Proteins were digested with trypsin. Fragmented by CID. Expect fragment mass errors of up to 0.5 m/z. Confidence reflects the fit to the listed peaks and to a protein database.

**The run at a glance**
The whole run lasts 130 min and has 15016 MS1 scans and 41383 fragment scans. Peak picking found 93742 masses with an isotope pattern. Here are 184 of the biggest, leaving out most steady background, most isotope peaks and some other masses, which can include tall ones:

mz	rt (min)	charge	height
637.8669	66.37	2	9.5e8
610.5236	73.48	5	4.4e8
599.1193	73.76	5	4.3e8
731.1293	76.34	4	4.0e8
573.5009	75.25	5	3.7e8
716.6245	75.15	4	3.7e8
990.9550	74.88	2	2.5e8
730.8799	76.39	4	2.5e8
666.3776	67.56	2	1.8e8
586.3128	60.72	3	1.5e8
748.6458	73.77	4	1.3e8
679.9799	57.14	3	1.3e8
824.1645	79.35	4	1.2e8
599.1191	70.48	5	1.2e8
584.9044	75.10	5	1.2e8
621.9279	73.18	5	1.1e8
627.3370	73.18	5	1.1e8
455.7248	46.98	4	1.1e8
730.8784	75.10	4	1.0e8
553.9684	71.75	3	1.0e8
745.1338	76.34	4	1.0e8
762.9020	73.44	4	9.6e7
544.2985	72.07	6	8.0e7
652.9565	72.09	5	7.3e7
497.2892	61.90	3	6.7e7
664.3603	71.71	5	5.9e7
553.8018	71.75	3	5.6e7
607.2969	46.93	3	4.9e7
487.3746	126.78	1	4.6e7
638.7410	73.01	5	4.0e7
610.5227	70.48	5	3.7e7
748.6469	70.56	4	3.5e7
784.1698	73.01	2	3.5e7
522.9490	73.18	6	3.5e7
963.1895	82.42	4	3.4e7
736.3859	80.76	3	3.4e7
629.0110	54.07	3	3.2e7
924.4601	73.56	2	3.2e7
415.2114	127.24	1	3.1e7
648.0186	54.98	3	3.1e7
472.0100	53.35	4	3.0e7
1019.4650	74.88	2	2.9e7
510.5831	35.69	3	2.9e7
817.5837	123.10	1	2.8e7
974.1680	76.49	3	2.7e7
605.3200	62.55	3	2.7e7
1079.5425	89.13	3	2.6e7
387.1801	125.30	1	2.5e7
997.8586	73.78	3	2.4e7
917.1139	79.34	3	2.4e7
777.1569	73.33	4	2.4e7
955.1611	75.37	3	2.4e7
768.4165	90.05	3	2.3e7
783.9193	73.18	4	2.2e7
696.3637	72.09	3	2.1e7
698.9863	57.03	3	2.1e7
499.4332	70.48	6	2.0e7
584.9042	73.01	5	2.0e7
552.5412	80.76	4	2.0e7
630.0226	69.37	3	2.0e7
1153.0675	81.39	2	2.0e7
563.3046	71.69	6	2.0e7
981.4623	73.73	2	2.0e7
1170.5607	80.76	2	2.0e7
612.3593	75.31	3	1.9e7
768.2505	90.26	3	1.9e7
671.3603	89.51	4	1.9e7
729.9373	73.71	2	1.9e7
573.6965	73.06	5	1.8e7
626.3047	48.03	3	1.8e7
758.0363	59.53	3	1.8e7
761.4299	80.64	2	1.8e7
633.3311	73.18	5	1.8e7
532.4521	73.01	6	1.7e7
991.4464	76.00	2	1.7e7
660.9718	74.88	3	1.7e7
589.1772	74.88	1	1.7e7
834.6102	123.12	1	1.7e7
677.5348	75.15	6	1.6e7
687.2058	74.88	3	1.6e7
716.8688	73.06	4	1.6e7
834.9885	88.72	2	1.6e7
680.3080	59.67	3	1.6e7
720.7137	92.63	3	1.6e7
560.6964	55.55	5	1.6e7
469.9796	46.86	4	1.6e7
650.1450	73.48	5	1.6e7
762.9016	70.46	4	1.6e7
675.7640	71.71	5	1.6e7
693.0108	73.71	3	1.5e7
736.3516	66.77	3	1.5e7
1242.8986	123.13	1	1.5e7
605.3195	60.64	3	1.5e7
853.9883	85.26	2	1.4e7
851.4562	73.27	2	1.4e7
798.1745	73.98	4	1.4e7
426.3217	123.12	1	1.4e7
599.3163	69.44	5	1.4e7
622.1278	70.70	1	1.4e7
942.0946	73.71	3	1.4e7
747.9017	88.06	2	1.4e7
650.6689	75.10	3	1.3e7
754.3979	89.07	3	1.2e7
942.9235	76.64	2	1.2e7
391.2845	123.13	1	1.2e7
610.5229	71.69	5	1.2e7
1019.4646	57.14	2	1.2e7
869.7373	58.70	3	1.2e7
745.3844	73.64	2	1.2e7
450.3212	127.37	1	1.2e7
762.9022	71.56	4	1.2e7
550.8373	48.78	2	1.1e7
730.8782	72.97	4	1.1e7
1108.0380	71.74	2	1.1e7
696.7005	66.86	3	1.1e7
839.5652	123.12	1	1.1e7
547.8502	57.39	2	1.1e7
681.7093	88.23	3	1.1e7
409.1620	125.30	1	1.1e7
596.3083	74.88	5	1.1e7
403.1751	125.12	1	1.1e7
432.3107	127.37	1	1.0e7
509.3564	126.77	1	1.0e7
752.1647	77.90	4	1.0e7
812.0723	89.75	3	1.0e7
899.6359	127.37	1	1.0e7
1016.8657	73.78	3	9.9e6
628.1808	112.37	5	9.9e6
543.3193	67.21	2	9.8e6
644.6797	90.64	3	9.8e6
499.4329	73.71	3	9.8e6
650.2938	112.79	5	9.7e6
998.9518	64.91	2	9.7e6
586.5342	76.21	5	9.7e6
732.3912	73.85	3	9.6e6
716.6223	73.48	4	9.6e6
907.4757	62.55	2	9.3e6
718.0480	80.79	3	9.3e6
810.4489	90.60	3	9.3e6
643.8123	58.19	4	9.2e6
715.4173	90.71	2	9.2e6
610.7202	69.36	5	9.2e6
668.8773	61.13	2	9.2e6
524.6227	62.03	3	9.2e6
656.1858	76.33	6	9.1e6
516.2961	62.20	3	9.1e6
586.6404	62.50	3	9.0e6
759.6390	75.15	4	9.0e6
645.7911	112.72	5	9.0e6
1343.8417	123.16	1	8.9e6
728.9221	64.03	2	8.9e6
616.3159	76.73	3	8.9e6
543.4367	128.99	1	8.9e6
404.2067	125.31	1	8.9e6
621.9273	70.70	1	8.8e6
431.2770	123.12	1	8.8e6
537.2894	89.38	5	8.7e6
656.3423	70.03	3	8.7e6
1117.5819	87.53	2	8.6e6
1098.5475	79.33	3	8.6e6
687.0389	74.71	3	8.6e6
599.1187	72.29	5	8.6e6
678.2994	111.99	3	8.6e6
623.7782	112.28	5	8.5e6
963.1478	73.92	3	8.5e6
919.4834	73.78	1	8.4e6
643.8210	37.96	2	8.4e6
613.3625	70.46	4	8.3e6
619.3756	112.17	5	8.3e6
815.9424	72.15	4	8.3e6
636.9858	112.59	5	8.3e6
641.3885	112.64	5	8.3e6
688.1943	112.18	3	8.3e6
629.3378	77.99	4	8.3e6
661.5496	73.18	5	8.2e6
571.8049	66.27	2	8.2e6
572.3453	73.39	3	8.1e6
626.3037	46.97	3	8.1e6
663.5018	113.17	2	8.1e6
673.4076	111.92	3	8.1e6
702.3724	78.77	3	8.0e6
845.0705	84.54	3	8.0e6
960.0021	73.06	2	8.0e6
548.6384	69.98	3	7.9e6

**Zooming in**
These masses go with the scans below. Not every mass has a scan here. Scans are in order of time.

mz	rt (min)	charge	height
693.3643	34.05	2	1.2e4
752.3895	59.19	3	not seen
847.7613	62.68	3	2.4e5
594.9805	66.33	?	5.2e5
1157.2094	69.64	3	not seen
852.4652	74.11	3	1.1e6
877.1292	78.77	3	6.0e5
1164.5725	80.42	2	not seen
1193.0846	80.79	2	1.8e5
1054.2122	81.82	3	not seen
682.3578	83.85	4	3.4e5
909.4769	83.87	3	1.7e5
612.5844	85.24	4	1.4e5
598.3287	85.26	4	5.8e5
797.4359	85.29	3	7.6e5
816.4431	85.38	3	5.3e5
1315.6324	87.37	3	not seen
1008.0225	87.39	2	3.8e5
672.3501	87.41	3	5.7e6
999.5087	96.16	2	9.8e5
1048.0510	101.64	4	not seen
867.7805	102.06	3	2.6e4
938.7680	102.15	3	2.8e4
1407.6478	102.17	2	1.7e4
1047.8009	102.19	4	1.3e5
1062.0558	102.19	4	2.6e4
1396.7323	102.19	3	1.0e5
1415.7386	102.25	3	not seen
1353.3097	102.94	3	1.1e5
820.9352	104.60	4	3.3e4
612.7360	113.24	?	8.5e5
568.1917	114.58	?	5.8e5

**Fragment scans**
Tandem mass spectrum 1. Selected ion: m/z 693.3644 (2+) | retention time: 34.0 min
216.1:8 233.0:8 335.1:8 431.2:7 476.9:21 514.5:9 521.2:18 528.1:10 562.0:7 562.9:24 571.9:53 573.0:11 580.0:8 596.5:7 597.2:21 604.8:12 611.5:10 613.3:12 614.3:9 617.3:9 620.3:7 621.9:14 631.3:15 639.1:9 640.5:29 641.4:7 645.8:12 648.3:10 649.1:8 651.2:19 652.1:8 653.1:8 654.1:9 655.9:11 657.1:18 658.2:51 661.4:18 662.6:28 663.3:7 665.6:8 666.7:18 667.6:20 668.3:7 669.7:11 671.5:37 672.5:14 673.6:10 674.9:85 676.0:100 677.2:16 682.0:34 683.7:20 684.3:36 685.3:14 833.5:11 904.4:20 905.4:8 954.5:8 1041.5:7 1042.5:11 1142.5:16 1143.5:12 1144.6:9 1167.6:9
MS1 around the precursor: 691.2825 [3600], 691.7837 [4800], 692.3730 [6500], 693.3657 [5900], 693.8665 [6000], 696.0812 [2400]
Assignment: (cam)-SVTHANALTVMGK
Posterior probability: 70%
Next best: something else (30%)
Explained peaks: {"y11^2+": 571.9, "precursor-H2O^2+": 684.3, "y9": 904.4, "y10^2+": 521.2, "y11": 1142.5, "y6-NH3": 631.3, "y11 isotope": 1143.5, "y8": 833.5, "y6": 648.3, "a2": 216.1, "y9 isotope": 905.4, "y3": 335.1, "y10": 1041.5, "b12^2+": 620.3}

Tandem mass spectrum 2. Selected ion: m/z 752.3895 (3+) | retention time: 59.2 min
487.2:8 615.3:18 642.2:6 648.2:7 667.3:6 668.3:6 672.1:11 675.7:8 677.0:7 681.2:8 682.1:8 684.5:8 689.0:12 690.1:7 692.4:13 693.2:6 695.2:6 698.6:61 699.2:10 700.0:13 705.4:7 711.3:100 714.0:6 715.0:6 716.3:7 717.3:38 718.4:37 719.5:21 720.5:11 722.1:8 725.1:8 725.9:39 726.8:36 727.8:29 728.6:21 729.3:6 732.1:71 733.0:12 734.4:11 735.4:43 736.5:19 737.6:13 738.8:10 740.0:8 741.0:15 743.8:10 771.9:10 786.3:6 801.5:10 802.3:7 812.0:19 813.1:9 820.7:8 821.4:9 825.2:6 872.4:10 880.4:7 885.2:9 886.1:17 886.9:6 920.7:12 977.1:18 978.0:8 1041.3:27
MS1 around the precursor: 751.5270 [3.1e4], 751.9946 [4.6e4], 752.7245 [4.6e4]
Assignment: C(cam)RALNAADPGSDLLSVQALQR
Posterior probability: 90%
Explained peaks: {"b20^2+": 1041.3, "b16-H2O^2+ or y16-H2O^2+": 812.0, "b19^2+": 977.1, "y13^2+": 692.4, "b18^2+": 920.7, "b8": 872.4, "y20^3+": 699.2, "y7": 801.5, "b17^2+": 885.2, "y4": 487.2, "b6-H2O": 668.3}

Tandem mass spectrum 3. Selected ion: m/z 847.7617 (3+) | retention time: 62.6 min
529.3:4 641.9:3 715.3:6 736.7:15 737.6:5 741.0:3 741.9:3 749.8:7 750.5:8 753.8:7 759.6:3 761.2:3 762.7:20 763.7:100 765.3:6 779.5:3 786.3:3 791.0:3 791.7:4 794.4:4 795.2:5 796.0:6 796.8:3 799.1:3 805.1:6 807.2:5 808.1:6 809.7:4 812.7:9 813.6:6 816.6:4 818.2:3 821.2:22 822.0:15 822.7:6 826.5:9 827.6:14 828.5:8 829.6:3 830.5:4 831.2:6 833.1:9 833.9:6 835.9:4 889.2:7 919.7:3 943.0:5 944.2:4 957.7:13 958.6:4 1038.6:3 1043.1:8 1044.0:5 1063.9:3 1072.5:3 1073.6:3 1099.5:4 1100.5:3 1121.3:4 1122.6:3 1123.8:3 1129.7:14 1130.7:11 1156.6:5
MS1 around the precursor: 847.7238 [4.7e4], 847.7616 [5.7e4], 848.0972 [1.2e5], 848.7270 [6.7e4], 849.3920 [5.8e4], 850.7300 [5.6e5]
Assignment: (cam)-LIDNDHYDSENIAAIRDGLLAR
Posterior probability: 35%
Next best: something else (65%)
Explained peaks: {"y20^2+": 1129.7, "y17^2+": 957.7, "b6": 765.3, "y5": 529.3}

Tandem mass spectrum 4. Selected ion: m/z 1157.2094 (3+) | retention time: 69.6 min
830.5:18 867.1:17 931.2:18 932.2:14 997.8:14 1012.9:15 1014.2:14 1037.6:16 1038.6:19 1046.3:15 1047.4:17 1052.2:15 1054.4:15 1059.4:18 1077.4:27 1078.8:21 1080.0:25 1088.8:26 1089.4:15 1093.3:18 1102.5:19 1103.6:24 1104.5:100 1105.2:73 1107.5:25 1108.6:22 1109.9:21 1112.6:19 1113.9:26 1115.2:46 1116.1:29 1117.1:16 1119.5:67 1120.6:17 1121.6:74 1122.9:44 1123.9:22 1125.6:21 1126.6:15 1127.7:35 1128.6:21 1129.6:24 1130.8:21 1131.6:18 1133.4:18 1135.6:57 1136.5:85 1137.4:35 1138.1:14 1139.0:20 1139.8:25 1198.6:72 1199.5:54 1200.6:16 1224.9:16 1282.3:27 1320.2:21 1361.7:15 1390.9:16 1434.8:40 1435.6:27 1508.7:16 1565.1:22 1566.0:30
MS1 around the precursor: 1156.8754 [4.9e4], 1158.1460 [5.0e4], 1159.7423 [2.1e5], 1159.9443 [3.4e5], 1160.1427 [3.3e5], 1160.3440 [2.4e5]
Assignment: NPENFSGC(cam)DFAQQIQKENYPSAILQAQAGDK selected as M+1
Posterior probability: 40%
Next best: NPENFSGC(cam)DFAQQ(deam)IQKENYPSAILQAQAGDK (15%); NPENFSGC(cam)DFAQQIQ(deam)KENYPSAILQAQAGDK (15%); NPENFSGC(cam)DFAQQIQKEN(deam)YPSAILQAQAGDK (10%); something else (20%)
Explained peaks for the first candidate: {"b19^2+": 1136.5, "y12": 1198.6, "y12 isotope": 1199.5, "y23^2+": 1282.3, "y28^2+": 1565.1, "b23^2+": 1320.2, "y8": 830.5, "y17^2+": 931.2, "y16^2+": 867.1, "y25^2+": 1390.9, "y22^2+": 1224.9, "y13": 1361.7}

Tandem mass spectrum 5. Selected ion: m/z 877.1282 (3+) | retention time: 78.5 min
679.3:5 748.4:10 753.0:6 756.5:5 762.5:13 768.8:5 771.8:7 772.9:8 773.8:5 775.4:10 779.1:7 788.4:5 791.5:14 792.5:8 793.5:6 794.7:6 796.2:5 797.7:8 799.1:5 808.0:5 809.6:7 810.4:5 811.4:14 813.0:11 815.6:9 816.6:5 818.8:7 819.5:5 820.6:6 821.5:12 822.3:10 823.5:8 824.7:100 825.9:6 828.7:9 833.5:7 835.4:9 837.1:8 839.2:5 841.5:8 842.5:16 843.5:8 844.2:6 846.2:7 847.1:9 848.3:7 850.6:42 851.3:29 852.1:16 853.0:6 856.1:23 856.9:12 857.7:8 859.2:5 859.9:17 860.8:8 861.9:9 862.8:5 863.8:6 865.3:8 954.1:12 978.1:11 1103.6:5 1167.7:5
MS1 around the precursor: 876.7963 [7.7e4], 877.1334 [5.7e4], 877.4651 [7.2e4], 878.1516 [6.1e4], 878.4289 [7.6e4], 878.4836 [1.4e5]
Assignment: LDANANIQNVTTSGNKAEIVASVTAK
Posterior probability: 35%
Next best: something else (65%)
Explained peaks: {"b16^2+": 821.5, "b19^2+": 978.1, "b15-H2O^2+": 748.4, "y8": 788.4}

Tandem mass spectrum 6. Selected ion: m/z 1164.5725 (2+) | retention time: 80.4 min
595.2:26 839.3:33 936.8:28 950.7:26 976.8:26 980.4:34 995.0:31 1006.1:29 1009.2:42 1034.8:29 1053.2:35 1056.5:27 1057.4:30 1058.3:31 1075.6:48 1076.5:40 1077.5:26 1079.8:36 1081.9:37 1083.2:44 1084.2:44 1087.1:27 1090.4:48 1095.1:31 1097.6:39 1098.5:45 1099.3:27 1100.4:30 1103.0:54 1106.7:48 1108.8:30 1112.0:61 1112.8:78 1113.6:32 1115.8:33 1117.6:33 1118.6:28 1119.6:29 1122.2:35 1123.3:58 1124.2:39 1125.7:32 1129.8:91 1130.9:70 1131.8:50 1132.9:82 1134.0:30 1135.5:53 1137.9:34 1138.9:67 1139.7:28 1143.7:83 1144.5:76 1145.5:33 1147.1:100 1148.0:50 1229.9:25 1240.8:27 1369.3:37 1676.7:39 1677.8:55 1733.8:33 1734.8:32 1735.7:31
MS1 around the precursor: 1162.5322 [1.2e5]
Assignment: IPEALAGPPNDFGLFLSDDDPK
Posterior probability: 90%
Explained peaks: {"y10": 1106.7, "b11": 1075.6, "b11 isotope": 1076.5, "y15": 1676.7, "y16": 1733.8, "y16 isotope": 1734.8, "y19^2+": 995.0, "y18-H2O^2+": 950.7, "b6": 595.2}

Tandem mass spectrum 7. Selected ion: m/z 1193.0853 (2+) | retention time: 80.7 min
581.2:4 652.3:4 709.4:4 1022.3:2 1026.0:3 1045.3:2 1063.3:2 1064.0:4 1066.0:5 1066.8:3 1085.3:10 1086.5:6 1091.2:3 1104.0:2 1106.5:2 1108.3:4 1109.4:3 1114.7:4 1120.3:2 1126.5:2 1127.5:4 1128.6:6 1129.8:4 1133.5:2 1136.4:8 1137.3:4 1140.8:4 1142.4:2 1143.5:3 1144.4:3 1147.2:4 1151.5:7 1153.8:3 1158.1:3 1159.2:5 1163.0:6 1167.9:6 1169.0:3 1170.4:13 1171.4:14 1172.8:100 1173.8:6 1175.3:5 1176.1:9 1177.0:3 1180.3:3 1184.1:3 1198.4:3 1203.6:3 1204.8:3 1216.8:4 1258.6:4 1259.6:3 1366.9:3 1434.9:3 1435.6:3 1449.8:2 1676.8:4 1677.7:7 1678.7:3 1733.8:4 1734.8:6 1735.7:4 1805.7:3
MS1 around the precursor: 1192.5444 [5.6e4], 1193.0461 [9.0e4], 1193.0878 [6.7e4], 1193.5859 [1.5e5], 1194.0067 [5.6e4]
Assignment: (cam)-IPEALAGPPNDFGLFLSDDDPK
Posterior probability: 35%
Next best: something else (65%)
Explained peaks: {"y16 isotope": 1734.8, "y15": 1676.8, "y16": 1733.8, "b6": 652.3, "b7": 709.4, "b5": 581.2, "b11-H2O": 1114.7, "b14": 1449.8, "y10": 1106.5}

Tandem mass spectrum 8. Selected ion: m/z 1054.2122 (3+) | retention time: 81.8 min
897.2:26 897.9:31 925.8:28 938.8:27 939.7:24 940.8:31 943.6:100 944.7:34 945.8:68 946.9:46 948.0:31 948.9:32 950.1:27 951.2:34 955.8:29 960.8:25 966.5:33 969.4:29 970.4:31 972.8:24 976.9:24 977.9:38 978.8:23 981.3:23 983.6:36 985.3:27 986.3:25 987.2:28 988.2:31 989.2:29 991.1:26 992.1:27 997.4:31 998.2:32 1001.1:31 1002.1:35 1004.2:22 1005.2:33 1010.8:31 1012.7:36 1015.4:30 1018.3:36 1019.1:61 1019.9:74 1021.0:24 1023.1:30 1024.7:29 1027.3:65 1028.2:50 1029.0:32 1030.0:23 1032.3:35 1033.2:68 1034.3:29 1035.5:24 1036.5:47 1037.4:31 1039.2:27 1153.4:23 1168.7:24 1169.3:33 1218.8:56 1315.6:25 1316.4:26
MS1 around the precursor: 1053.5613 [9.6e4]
Assignment: VIQLGTLVDNLTVDPATGDILAGC(cam)HPNPMK selected as M+1
Posterior probability: 30%
Next best: something else (70%)
Explained peaks: {"y19^2+": 997.4, "y22^2+": 1168.7}

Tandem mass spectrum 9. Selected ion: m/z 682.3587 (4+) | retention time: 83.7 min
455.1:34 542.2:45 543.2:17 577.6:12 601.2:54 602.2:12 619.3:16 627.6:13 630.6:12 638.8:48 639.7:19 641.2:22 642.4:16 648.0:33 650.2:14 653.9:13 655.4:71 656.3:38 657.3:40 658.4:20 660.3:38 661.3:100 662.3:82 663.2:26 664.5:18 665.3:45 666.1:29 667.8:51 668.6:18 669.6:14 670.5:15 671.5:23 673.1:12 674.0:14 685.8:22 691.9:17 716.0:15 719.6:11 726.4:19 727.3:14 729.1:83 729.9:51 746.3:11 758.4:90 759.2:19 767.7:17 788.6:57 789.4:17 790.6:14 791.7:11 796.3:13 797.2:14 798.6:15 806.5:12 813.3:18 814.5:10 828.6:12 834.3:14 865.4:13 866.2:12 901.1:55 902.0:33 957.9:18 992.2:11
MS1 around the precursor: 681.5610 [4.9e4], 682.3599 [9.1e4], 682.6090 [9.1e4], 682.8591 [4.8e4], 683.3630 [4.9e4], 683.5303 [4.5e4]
Assignment: KVADALANAAGHLDDLPGALSALSDLHA
Posterior probability: 90%
Explained peaks: {"y6": 655.4, "b16^2+": 788.6, "b19^2+": 901.1, "b21^3+": 667.8, "b20^3+": 638.8, "y5": 542.2, "y6 isotope": 656.3, "y4": 455.1, "y7": 726.4, "y8": 813.3, "y5 isotope": 543.2, "b18^2+": 865.4, "y8 isotope": 814.5}

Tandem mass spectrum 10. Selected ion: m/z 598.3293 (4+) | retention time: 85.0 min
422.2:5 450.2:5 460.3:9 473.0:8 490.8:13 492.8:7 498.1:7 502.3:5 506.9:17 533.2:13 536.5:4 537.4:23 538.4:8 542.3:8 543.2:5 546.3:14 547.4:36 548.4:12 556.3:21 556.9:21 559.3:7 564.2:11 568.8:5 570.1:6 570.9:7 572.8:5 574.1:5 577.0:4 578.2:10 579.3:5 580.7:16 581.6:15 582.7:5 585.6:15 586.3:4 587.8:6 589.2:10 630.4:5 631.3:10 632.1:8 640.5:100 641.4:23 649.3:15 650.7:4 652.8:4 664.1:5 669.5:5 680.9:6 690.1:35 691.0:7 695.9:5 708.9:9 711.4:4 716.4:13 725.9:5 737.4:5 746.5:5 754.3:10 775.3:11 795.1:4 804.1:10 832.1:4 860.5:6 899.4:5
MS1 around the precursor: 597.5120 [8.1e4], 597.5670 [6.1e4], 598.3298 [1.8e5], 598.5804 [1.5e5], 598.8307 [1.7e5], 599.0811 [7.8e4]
Assignment: AKDQDILDLVSVLHDPETLLR
Posterior probability: 99%
Explained peaks: {"y11^2+": 640.5, "y9^2+ or b10-H2O^2+": 547.4, "y12^2+": 690.1, "b10^2+": 556.3, "b9^2+": 506.9, "b12^2+": 649.3, "y8^2+": 490.8, "y14^2+": 804.1, "y5": 631.3, "b8": 899.4, "y4": 502.3}

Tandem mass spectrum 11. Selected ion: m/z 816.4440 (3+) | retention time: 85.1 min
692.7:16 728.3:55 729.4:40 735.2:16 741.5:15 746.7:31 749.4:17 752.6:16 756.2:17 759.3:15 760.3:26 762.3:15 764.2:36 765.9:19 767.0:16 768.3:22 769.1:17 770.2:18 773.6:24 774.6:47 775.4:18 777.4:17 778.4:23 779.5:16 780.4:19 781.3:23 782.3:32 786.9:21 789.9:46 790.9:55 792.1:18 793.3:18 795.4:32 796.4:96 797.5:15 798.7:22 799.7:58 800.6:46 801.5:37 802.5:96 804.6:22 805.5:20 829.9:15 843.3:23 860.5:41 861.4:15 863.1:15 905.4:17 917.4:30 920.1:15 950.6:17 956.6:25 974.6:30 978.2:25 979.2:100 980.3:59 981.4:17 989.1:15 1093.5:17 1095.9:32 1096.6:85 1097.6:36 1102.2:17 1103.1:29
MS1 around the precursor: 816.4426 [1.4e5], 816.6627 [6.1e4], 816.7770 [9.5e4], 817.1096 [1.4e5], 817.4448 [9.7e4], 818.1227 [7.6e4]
Assignment: (cam)-AKDQDILDLVSVLHDPETLLR
Posterior probability: 30%
Next best: something else (70%)
Explained peaks: {"y6 or b6": 728.3, "y15^2+ or b15^2+": 860.5, "y19^2+": 1095.9, "y13^2+": 746.7, "y16^2+": 917.4, "y17^2+": 974.6, "y7": 843.3, "y9": 1093.5}

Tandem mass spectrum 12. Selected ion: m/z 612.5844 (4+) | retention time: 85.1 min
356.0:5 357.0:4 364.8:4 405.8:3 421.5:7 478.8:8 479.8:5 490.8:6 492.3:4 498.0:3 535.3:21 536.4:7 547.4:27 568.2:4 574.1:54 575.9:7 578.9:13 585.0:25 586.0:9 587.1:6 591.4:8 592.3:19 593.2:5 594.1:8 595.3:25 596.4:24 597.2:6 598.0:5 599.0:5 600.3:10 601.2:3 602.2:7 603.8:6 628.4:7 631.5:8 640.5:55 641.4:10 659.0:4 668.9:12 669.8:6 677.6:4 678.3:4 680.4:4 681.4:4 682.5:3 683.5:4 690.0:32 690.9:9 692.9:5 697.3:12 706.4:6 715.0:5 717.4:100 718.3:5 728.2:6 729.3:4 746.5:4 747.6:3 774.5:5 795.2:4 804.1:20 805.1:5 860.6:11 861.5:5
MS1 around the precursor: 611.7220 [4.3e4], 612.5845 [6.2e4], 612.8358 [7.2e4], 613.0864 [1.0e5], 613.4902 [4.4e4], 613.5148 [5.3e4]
Assignment: (cam)-AKDQDILDLVSVLHDPETLLR
Posterior probability: 50%
Next best: AKDQD(cam)ILDLVSVLHDPETLLR (5%); AKD(cam)QDILDLVSVLHDPETLLR (5%); AK(cam)DQDILDLVSVLHDPETLLR (5%); something else (35%)
Explained peaks for the first candidate: {"y11^2+": 640.5, "y15^3+ or b15^3+": 574.1, "y12^2+": 690.0, "y9^2+": 547.4, "b10^2+": 585.0, "b9^2+": 535.3, "y14^2+": 804.1, "b12-H2O^2+": 668.9, "y15^2+ or b15^2+": 860.6, "b8^2+": 478.8}

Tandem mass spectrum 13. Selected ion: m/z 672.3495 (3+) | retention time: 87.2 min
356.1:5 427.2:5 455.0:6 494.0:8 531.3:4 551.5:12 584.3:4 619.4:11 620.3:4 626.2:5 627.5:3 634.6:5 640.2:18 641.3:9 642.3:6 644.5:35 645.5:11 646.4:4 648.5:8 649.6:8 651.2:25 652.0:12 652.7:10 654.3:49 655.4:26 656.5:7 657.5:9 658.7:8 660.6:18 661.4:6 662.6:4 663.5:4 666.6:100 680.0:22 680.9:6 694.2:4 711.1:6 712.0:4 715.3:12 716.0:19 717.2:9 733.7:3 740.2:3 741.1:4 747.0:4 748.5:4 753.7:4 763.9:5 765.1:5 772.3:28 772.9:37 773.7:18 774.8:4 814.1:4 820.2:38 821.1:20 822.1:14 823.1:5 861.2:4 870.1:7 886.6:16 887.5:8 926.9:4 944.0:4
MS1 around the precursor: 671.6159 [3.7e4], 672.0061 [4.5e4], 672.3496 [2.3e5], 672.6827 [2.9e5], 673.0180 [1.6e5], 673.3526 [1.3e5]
Assignment: QDEVNAAWDRLWSLALK
Posterior probability: 99%
Explained peaks: {"precursor-H2O^3+": 666.6, "y13^2+": 772.9, "y10^2+": 644.5, "y11^2+": 680.0, "b6-NH3": 640.2, "y15^2+": 886.6, "y12^2+": 715.3, "y9^2+": 551.5, "y6": 717.2, "b6": 657.5, "b6-NH3 isotope": 641.3, "y8^2+": 494.0, "y16^2+": 944.0, "y5": 531.3}

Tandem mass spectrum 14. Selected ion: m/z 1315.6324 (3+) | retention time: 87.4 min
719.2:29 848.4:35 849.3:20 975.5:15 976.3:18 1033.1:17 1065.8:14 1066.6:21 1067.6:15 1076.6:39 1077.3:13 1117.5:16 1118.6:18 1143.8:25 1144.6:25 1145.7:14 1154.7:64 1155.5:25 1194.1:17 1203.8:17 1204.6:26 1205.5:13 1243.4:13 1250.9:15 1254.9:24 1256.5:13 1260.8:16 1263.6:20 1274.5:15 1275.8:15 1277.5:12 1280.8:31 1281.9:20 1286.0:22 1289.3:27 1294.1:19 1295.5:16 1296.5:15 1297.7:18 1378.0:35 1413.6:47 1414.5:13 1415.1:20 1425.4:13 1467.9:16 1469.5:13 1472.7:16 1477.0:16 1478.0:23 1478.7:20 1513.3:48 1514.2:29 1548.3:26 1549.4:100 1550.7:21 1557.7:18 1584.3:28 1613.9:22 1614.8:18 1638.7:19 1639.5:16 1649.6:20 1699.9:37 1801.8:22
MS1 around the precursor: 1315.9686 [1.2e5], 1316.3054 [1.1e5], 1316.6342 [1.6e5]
Assignment: ALC(cam)GFTEAAAQAAYLVGVSDPNSQAGQQGLVEPTQFAR plus a sodium ion in place of a proton (+21.982 Da), site not determined
Posterior probability: 40%
Next best: something else (60%)
Explained peaks: {"b31^2+": 1549.4, "y22^2+": 1154.7, "y27^2+": 1413.6, "y20^2+": 1076.6, "y16-NH3": 1699.9, "y26^2+": 1378.0, "y7": 848.4, "y6": 719.2, "y31^2+": 1584.3, "y30^2+": 1548.3, "b32^2+": 1613.9, "y7 isotope": 849.3, "b28^2+": 1415.1, "y19^2+": 1033.1, "y10": 1117.5, "y24^2+": 1260.8}

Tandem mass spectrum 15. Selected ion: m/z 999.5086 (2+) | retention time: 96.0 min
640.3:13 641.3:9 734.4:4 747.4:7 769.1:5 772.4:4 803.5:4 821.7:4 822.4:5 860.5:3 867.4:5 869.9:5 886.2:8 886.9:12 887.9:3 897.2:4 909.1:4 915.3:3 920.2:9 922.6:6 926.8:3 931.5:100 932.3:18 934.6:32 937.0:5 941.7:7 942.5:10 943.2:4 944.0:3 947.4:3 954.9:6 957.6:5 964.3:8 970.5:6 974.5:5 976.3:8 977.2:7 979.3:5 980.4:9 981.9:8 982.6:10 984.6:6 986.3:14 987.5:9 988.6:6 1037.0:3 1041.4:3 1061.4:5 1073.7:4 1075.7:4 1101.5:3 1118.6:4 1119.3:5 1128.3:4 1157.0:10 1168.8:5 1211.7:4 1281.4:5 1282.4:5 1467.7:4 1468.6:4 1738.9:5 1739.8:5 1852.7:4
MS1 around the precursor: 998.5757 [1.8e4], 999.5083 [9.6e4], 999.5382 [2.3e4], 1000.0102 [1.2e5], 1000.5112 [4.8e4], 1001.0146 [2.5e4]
Against scan 13, this peptide measures about 17.02 Da lighter. Shared peaks include that scan's y13^2+, y15^2+ and y16^2+. Moved by the same mass: scan 13's b6 to 640.3.
Assignment: (pyro)-QDEVNAAWDRLWSLALK
Posterior probability: 99%
Explained peaks: {"b6": 640.3, "y15^2+": 886.9, "b11": 1281.4, "b15": 1738.9, "b15 isotope": 1739.8, "b11 isotope": 1282.4, "b12 isotope": 1468.6, "y13^2+": 772.4, "b12": 1467.7, "y9": 1101.5, "y16^2+": 944.0}

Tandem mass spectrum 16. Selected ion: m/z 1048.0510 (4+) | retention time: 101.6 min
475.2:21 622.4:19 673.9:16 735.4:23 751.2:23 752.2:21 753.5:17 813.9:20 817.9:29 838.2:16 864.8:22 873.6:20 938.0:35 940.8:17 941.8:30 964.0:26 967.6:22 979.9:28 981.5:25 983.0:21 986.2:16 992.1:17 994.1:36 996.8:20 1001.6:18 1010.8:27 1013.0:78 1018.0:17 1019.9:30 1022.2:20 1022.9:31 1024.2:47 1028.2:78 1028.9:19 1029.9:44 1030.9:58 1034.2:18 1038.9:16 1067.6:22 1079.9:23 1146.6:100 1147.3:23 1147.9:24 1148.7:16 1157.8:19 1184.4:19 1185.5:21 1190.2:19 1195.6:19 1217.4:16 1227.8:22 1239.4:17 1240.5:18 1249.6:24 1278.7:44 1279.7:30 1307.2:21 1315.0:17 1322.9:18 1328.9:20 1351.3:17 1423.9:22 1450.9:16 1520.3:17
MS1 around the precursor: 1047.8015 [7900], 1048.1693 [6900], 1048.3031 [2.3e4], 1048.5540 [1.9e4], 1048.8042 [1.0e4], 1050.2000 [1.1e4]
Assignment: AVAALLTIPEAEKSPLMSEFQSQISSNPELAAIFESIQK selected as M+1
Posterior probability: 80%
Next best: something else (20%)
Explained peaks: {"b24^2+": 1278.7, "y17^2+": 938.0, "b8-H2O": 735.4, "y6": 751.2, "b19-H2O^2+": 967.6, "y4": 475.2, "b7-H2O": 622.4, "b22^2+": 1157.8, "b8": 753.5}

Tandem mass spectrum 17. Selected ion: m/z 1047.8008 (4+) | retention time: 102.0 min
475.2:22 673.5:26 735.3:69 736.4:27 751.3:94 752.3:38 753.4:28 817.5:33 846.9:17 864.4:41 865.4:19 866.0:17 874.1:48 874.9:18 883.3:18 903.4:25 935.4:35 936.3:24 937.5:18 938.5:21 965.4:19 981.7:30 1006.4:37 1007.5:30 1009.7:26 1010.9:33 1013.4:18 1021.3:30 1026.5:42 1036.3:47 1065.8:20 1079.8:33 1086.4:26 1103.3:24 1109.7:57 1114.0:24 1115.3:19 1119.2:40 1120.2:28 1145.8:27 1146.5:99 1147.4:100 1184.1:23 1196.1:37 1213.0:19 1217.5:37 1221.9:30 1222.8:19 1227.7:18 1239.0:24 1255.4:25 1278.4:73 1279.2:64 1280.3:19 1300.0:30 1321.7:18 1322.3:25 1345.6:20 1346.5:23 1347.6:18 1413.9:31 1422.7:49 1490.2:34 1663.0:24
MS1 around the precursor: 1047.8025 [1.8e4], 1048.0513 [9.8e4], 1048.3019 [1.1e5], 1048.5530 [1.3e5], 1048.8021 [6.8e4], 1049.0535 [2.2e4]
Assignment: AVAALLTIPEAEKSPLMSEFQSQISSNPELAAIFESIQK
Posterior probability: 90%
Explained peaks: {"y6": 751.3, "b24^2+": 1278.4, "b27^2+": 1422.7, "y16^2+": 874.1, "y7": 864.4, "y20^2+": 1119.2, "y6 isotope": 752.3, "y33^3+": 1217.5, "y9": 1006.4, "y8": 935.4, "y15^2+": 817.5, "b23^2+": 1221.9, "y9 isotope": 1007.5, "y31^3+": 1145.8, "y12^2+": 673.5, "y8 isotope": 936.3, "b32^2+": 1663.0, "b21^2+": 1114.0, "y4": 475.2, "y12": 1345.6, "b23-NH3^2+ or b23-H2O^2+": 1213.0, "y7 isotope": 865.4, "b25^2+": 1321.7}

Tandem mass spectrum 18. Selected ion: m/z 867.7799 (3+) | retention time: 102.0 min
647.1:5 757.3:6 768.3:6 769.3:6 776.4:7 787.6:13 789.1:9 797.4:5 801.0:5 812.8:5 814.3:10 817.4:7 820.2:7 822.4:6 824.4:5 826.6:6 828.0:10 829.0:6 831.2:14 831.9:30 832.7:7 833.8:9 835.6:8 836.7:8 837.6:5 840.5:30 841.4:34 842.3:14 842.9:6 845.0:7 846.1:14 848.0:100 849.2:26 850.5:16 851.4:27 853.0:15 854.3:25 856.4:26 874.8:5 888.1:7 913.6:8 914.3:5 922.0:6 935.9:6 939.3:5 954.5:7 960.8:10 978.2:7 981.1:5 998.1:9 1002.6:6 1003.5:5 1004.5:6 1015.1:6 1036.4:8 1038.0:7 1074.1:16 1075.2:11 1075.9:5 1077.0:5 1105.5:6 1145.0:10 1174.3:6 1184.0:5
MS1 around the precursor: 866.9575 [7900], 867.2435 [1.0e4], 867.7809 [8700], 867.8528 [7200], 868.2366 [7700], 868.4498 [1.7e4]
Assignment: no peptide assigned

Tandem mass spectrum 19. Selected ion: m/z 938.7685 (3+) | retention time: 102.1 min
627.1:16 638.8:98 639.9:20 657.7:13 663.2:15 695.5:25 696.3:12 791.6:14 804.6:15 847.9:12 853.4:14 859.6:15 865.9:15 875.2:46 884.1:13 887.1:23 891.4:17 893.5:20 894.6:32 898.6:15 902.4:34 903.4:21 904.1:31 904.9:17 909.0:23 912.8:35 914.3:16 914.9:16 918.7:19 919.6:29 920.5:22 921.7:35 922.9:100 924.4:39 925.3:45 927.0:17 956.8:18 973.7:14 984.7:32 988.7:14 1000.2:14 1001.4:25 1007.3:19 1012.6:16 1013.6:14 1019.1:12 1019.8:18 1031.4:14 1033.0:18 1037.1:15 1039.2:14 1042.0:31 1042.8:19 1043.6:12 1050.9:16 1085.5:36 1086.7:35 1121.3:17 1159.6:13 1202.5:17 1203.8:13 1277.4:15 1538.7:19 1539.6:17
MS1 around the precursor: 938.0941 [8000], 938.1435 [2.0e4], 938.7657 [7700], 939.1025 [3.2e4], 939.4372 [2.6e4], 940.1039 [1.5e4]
Assignment: (pyro)-QLGESFSGIYC(cam)SLLPLGC(cam)WSADSQR
Posterior probability: 90%
Explained peaks: {"y11^2+": 638.8, "b16^2+": 875.2, "y19^2+": 1085.5, "b9": 902.4, "b17-H2O^2+": 894.6, "y18^2+": 1042.0, "y12^2+": 695.5, "b14": 1538.7, "b14 isotope": 1539.6, "y21^2+": 1202.5, "y6": 663.2}

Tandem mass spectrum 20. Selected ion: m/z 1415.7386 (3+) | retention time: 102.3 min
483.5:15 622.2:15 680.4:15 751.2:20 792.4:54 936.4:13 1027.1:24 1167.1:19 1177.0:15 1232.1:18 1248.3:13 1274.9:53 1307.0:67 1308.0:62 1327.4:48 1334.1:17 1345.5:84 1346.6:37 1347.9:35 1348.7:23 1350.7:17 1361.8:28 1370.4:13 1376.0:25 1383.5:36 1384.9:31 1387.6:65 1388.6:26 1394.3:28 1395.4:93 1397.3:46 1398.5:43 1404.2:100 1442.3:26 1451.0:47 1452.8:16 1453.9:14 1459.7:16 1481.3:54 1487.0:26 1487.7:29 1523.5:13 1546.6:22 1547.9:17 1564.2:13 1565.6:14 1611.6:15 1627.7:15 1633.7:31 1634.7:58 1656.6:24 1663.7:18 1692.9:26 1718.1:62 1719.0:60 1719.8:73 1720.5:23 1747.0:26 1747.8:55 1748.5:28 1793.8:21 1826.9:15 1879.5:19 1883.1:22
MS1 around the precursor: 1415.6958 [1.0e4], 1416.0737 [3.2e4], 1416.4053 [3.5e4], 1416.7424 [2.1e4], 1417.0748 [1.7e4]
Assignment: no peptide assigned

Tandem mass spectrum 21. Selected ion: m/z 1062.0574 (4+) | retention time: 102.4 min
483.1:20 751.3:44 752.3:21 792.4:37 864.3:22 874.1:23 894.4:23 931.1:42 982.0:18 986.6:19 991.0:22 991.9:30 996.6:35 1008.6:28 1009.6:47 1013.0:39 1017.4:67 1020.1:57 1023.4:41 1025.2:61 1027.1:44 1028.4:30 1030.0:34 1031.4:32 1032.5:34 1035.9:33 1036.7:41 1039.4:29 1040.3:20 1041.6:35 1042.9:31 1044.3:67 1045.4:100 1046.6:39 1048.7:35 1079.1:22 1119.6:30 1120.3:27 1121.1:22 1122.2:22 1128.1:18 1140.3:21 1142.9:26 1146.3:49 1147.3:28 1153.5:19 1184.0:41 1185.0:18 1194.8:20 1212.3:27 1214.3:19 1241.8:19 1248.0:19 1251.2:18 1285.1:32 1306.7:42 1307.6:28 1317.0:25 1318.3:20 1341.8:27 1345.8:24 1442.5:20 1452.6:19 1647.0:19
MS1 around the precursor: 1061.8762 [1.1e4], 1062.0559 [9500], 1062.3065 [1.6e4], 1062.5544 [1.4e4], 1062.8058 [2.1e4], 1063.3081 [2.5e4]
Assignment: (cam)-AVAALLTIPEAEKSPLMSEFQSQISSNPELAAIFESIQK
Posterior probability: 35%
Next best: something else (65%)
Explained peaks: {"y19^2+": 1045.4, "y31^3+": 1146.3, "y6": 751.3, "b24^2+": 1306.7, "b10": 1036.7, "y21^2+ or y32^3+": 1184.0, "y10": 1119.6, "a10": 1008.6, "b21^2+": 1142.9, "y12": 1345.8, "y16^2+": 874.1, "y7": 864.3, "y6 isotope": 752.3, "b5": 483.1, "b31-H2O^2+": 1647.0}

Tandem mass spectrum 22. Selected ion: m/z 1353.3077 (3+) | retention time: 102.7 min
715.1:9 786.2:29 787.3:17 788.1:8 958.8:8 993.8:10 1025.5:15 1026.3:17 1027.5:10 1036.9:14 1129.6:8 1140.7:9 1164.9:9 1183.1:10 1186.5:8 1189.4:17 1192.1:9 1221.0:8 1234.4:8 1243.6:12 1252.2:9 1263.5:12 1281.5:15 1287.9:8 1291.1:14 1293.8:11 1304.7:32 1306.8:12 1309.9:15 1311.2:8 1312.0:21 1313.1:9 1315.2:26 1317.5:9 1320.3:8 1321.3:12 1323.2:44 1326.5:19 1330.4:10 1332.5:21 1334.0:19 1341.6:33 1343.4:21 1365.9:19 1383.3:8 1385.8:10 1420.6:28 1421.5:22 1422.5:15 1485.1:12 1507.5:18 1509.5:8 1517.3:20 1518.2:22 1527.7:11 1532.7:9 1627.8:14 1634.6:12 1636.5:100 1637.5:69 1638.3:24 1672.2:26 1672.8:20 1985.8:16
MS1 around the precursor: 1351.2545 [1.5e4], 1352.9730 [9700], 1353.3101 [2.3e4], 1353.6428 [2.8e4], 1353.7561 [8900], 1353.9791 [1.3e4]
Assignment: ESQEQLAPLSDDFLLDALSQ(deam)DFSSPANISSLEFEDAK
Posterior probability: 50%
Next best: ESQEQLAPLSDDFLLDALSQDFSSPANISSLEFEDAK selected as M+1 (20%); ESQEQLAPLSDDFLLDALSQDFSSPAN(deam)ISSLEFEDAK (10%); something else (20%)
Explained peaks for the first candidate: {"y30^2+": 1636.5, "b7": 786.2, "y13": 1420.6, "y31^2+": 1672.2, "y13 isotope": 1421.5, "b28^2+": 1517.3, "y14": 1507.5, "b7 isotope": 787.3, "b18 or y18": 1985.8, "y30-H2O^2+": 1627.8, "y19^2+ or b19^2+": 1036.9, "y18^2+ or b18^2+": 993.8, "b6": 715.1, "y22^2+": 1186.5}

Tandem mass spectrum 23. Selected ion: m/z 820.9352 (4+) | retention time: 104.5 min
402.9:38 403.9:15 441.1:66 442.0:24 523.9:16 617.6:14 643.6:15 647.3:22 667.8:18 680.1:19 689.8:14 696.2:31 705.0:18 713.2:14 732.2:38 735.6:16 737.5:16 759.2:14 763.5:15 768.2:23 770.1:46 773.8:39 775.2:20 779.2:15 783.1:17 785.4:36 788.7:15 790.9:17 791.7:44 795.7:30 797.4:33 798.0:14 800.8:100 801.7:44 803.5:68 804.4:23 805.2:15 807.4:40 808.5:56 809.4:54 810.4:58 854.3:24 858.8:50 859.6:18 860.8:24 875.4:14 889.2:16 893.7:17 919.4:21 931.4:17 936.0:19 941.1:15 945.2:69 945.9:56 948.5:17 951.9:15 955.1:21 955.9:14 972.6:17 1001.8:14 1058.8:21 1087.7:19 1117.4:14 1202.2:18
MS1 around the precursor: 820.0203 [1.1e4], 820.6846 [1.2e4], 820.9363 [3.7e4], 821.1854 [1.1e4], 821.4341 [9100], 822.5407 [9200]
Assignment: SAASYALGSISVGNLPEYLPFVLQEITSQPK selected as M+1
Posterior probability: 35%
Next best: something else (65%)
Explained peaks: {"y16^2+": 945.2, "b9": 808.5, "b15^2+": 696.2, "y18^2+": 1058.8, "y17^2+": 1001.8}

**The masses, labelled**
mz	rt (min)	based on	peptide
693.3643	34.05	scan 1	(cam)-SVTHANALTVMGK (uncertain)
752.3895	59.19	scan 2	C(cam)RALNAADPGSDLLSVQALQR
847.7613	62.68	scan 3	(cam)-LIDNDHYDSENIAAIRDGLLAR (only a guess)
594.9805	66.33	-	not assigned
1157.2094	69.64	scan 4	NPENFSGC(cam)DFAQQIQKENYPSAILQAQAGDK selected as M+1 (only a guess)
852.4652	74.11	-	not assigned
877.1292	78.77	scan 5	LDANANIQNVTTSGNKAEIVASVTAK (only a guess)
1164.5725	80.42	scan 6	IPEALAGPPNDFGLFLSDDDPK
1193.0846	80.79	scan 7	(cam)-IPEALAGPPNDFGLFLSDDDPK (only a guess)
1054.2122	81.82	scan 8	VIQLGTLVDNLTVDPATGDILAGC(cam)HPNPMK selected as M+1 (only a guess)
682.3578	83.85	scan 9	KVADALANAAGHLDDLPGALSALSDLHA
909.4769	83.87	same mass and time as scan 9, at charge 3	KVADALANAAGHLDDLPGALSALSDLHA
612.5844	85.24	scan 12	(cam)-AKDQDILDLVSVLHDPETLLR (only a guess)
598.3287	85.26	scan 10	AKDQDILDLVSVLHDPETLLR
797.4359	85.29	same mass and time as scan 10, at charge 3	AKDQDILDLVSVLHDPETLLR
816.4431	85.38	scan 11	(cam)-AKDQDILDLVSVLHDPETLLR (only a guess)
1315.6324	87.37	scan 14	ALC(cam)GFTEAAAQAAYLVGVSDPNSQAGQQGLVEPTQFAR with a sodium ion in place of a proton (+21.982 Da); the site is not settled (only a guess)
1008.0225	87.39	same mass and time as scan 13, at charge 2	QDEVNAAWDRLWSLALK
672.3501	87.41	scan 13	QDEVNAAWDRLWSLALK
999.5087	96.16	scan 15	(pyro)-QDEVNAAWDRLWSLALK
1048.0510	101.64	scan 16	AVAALLTIPEAEKSPLMSEFQSQISSNPELAAIFESIQK selected as M+1 (uncertain)
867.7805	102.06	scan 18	not assigned
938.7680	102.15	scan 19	(pyro)-QLGESFSGIYC(cam)SLLPLGC(cam)WSADSQR
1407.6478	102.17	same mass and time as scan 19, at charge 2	(pyro)-QLGESFSGIYC(cam)SLLPLGC(cam)WSADSQR
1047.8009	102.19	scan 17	AVAALLTIPEAEKSPLMSEFQSQISSNPELAAIFESIQK
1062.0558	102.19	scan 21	(cam)-AVAALLTIPEAEKSPLMSEFQSQISSNPELAAIFESIQK (only a guess)
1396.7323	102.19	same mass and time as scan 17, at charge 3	AVAALLTIPEAEKSPLMSEFQSQISSNPELAAIFESIQK
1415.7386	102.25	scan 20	not assigned
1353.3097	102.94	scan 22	ESQEQLAPLSDDFLLDALSQ(deam)DFSSPANISSLEFEDAK (only a guess)
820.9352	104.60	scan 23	SAASYALGSISVGNLPEYLPFVLQEITSQPK selected as M+1 (only a guess)
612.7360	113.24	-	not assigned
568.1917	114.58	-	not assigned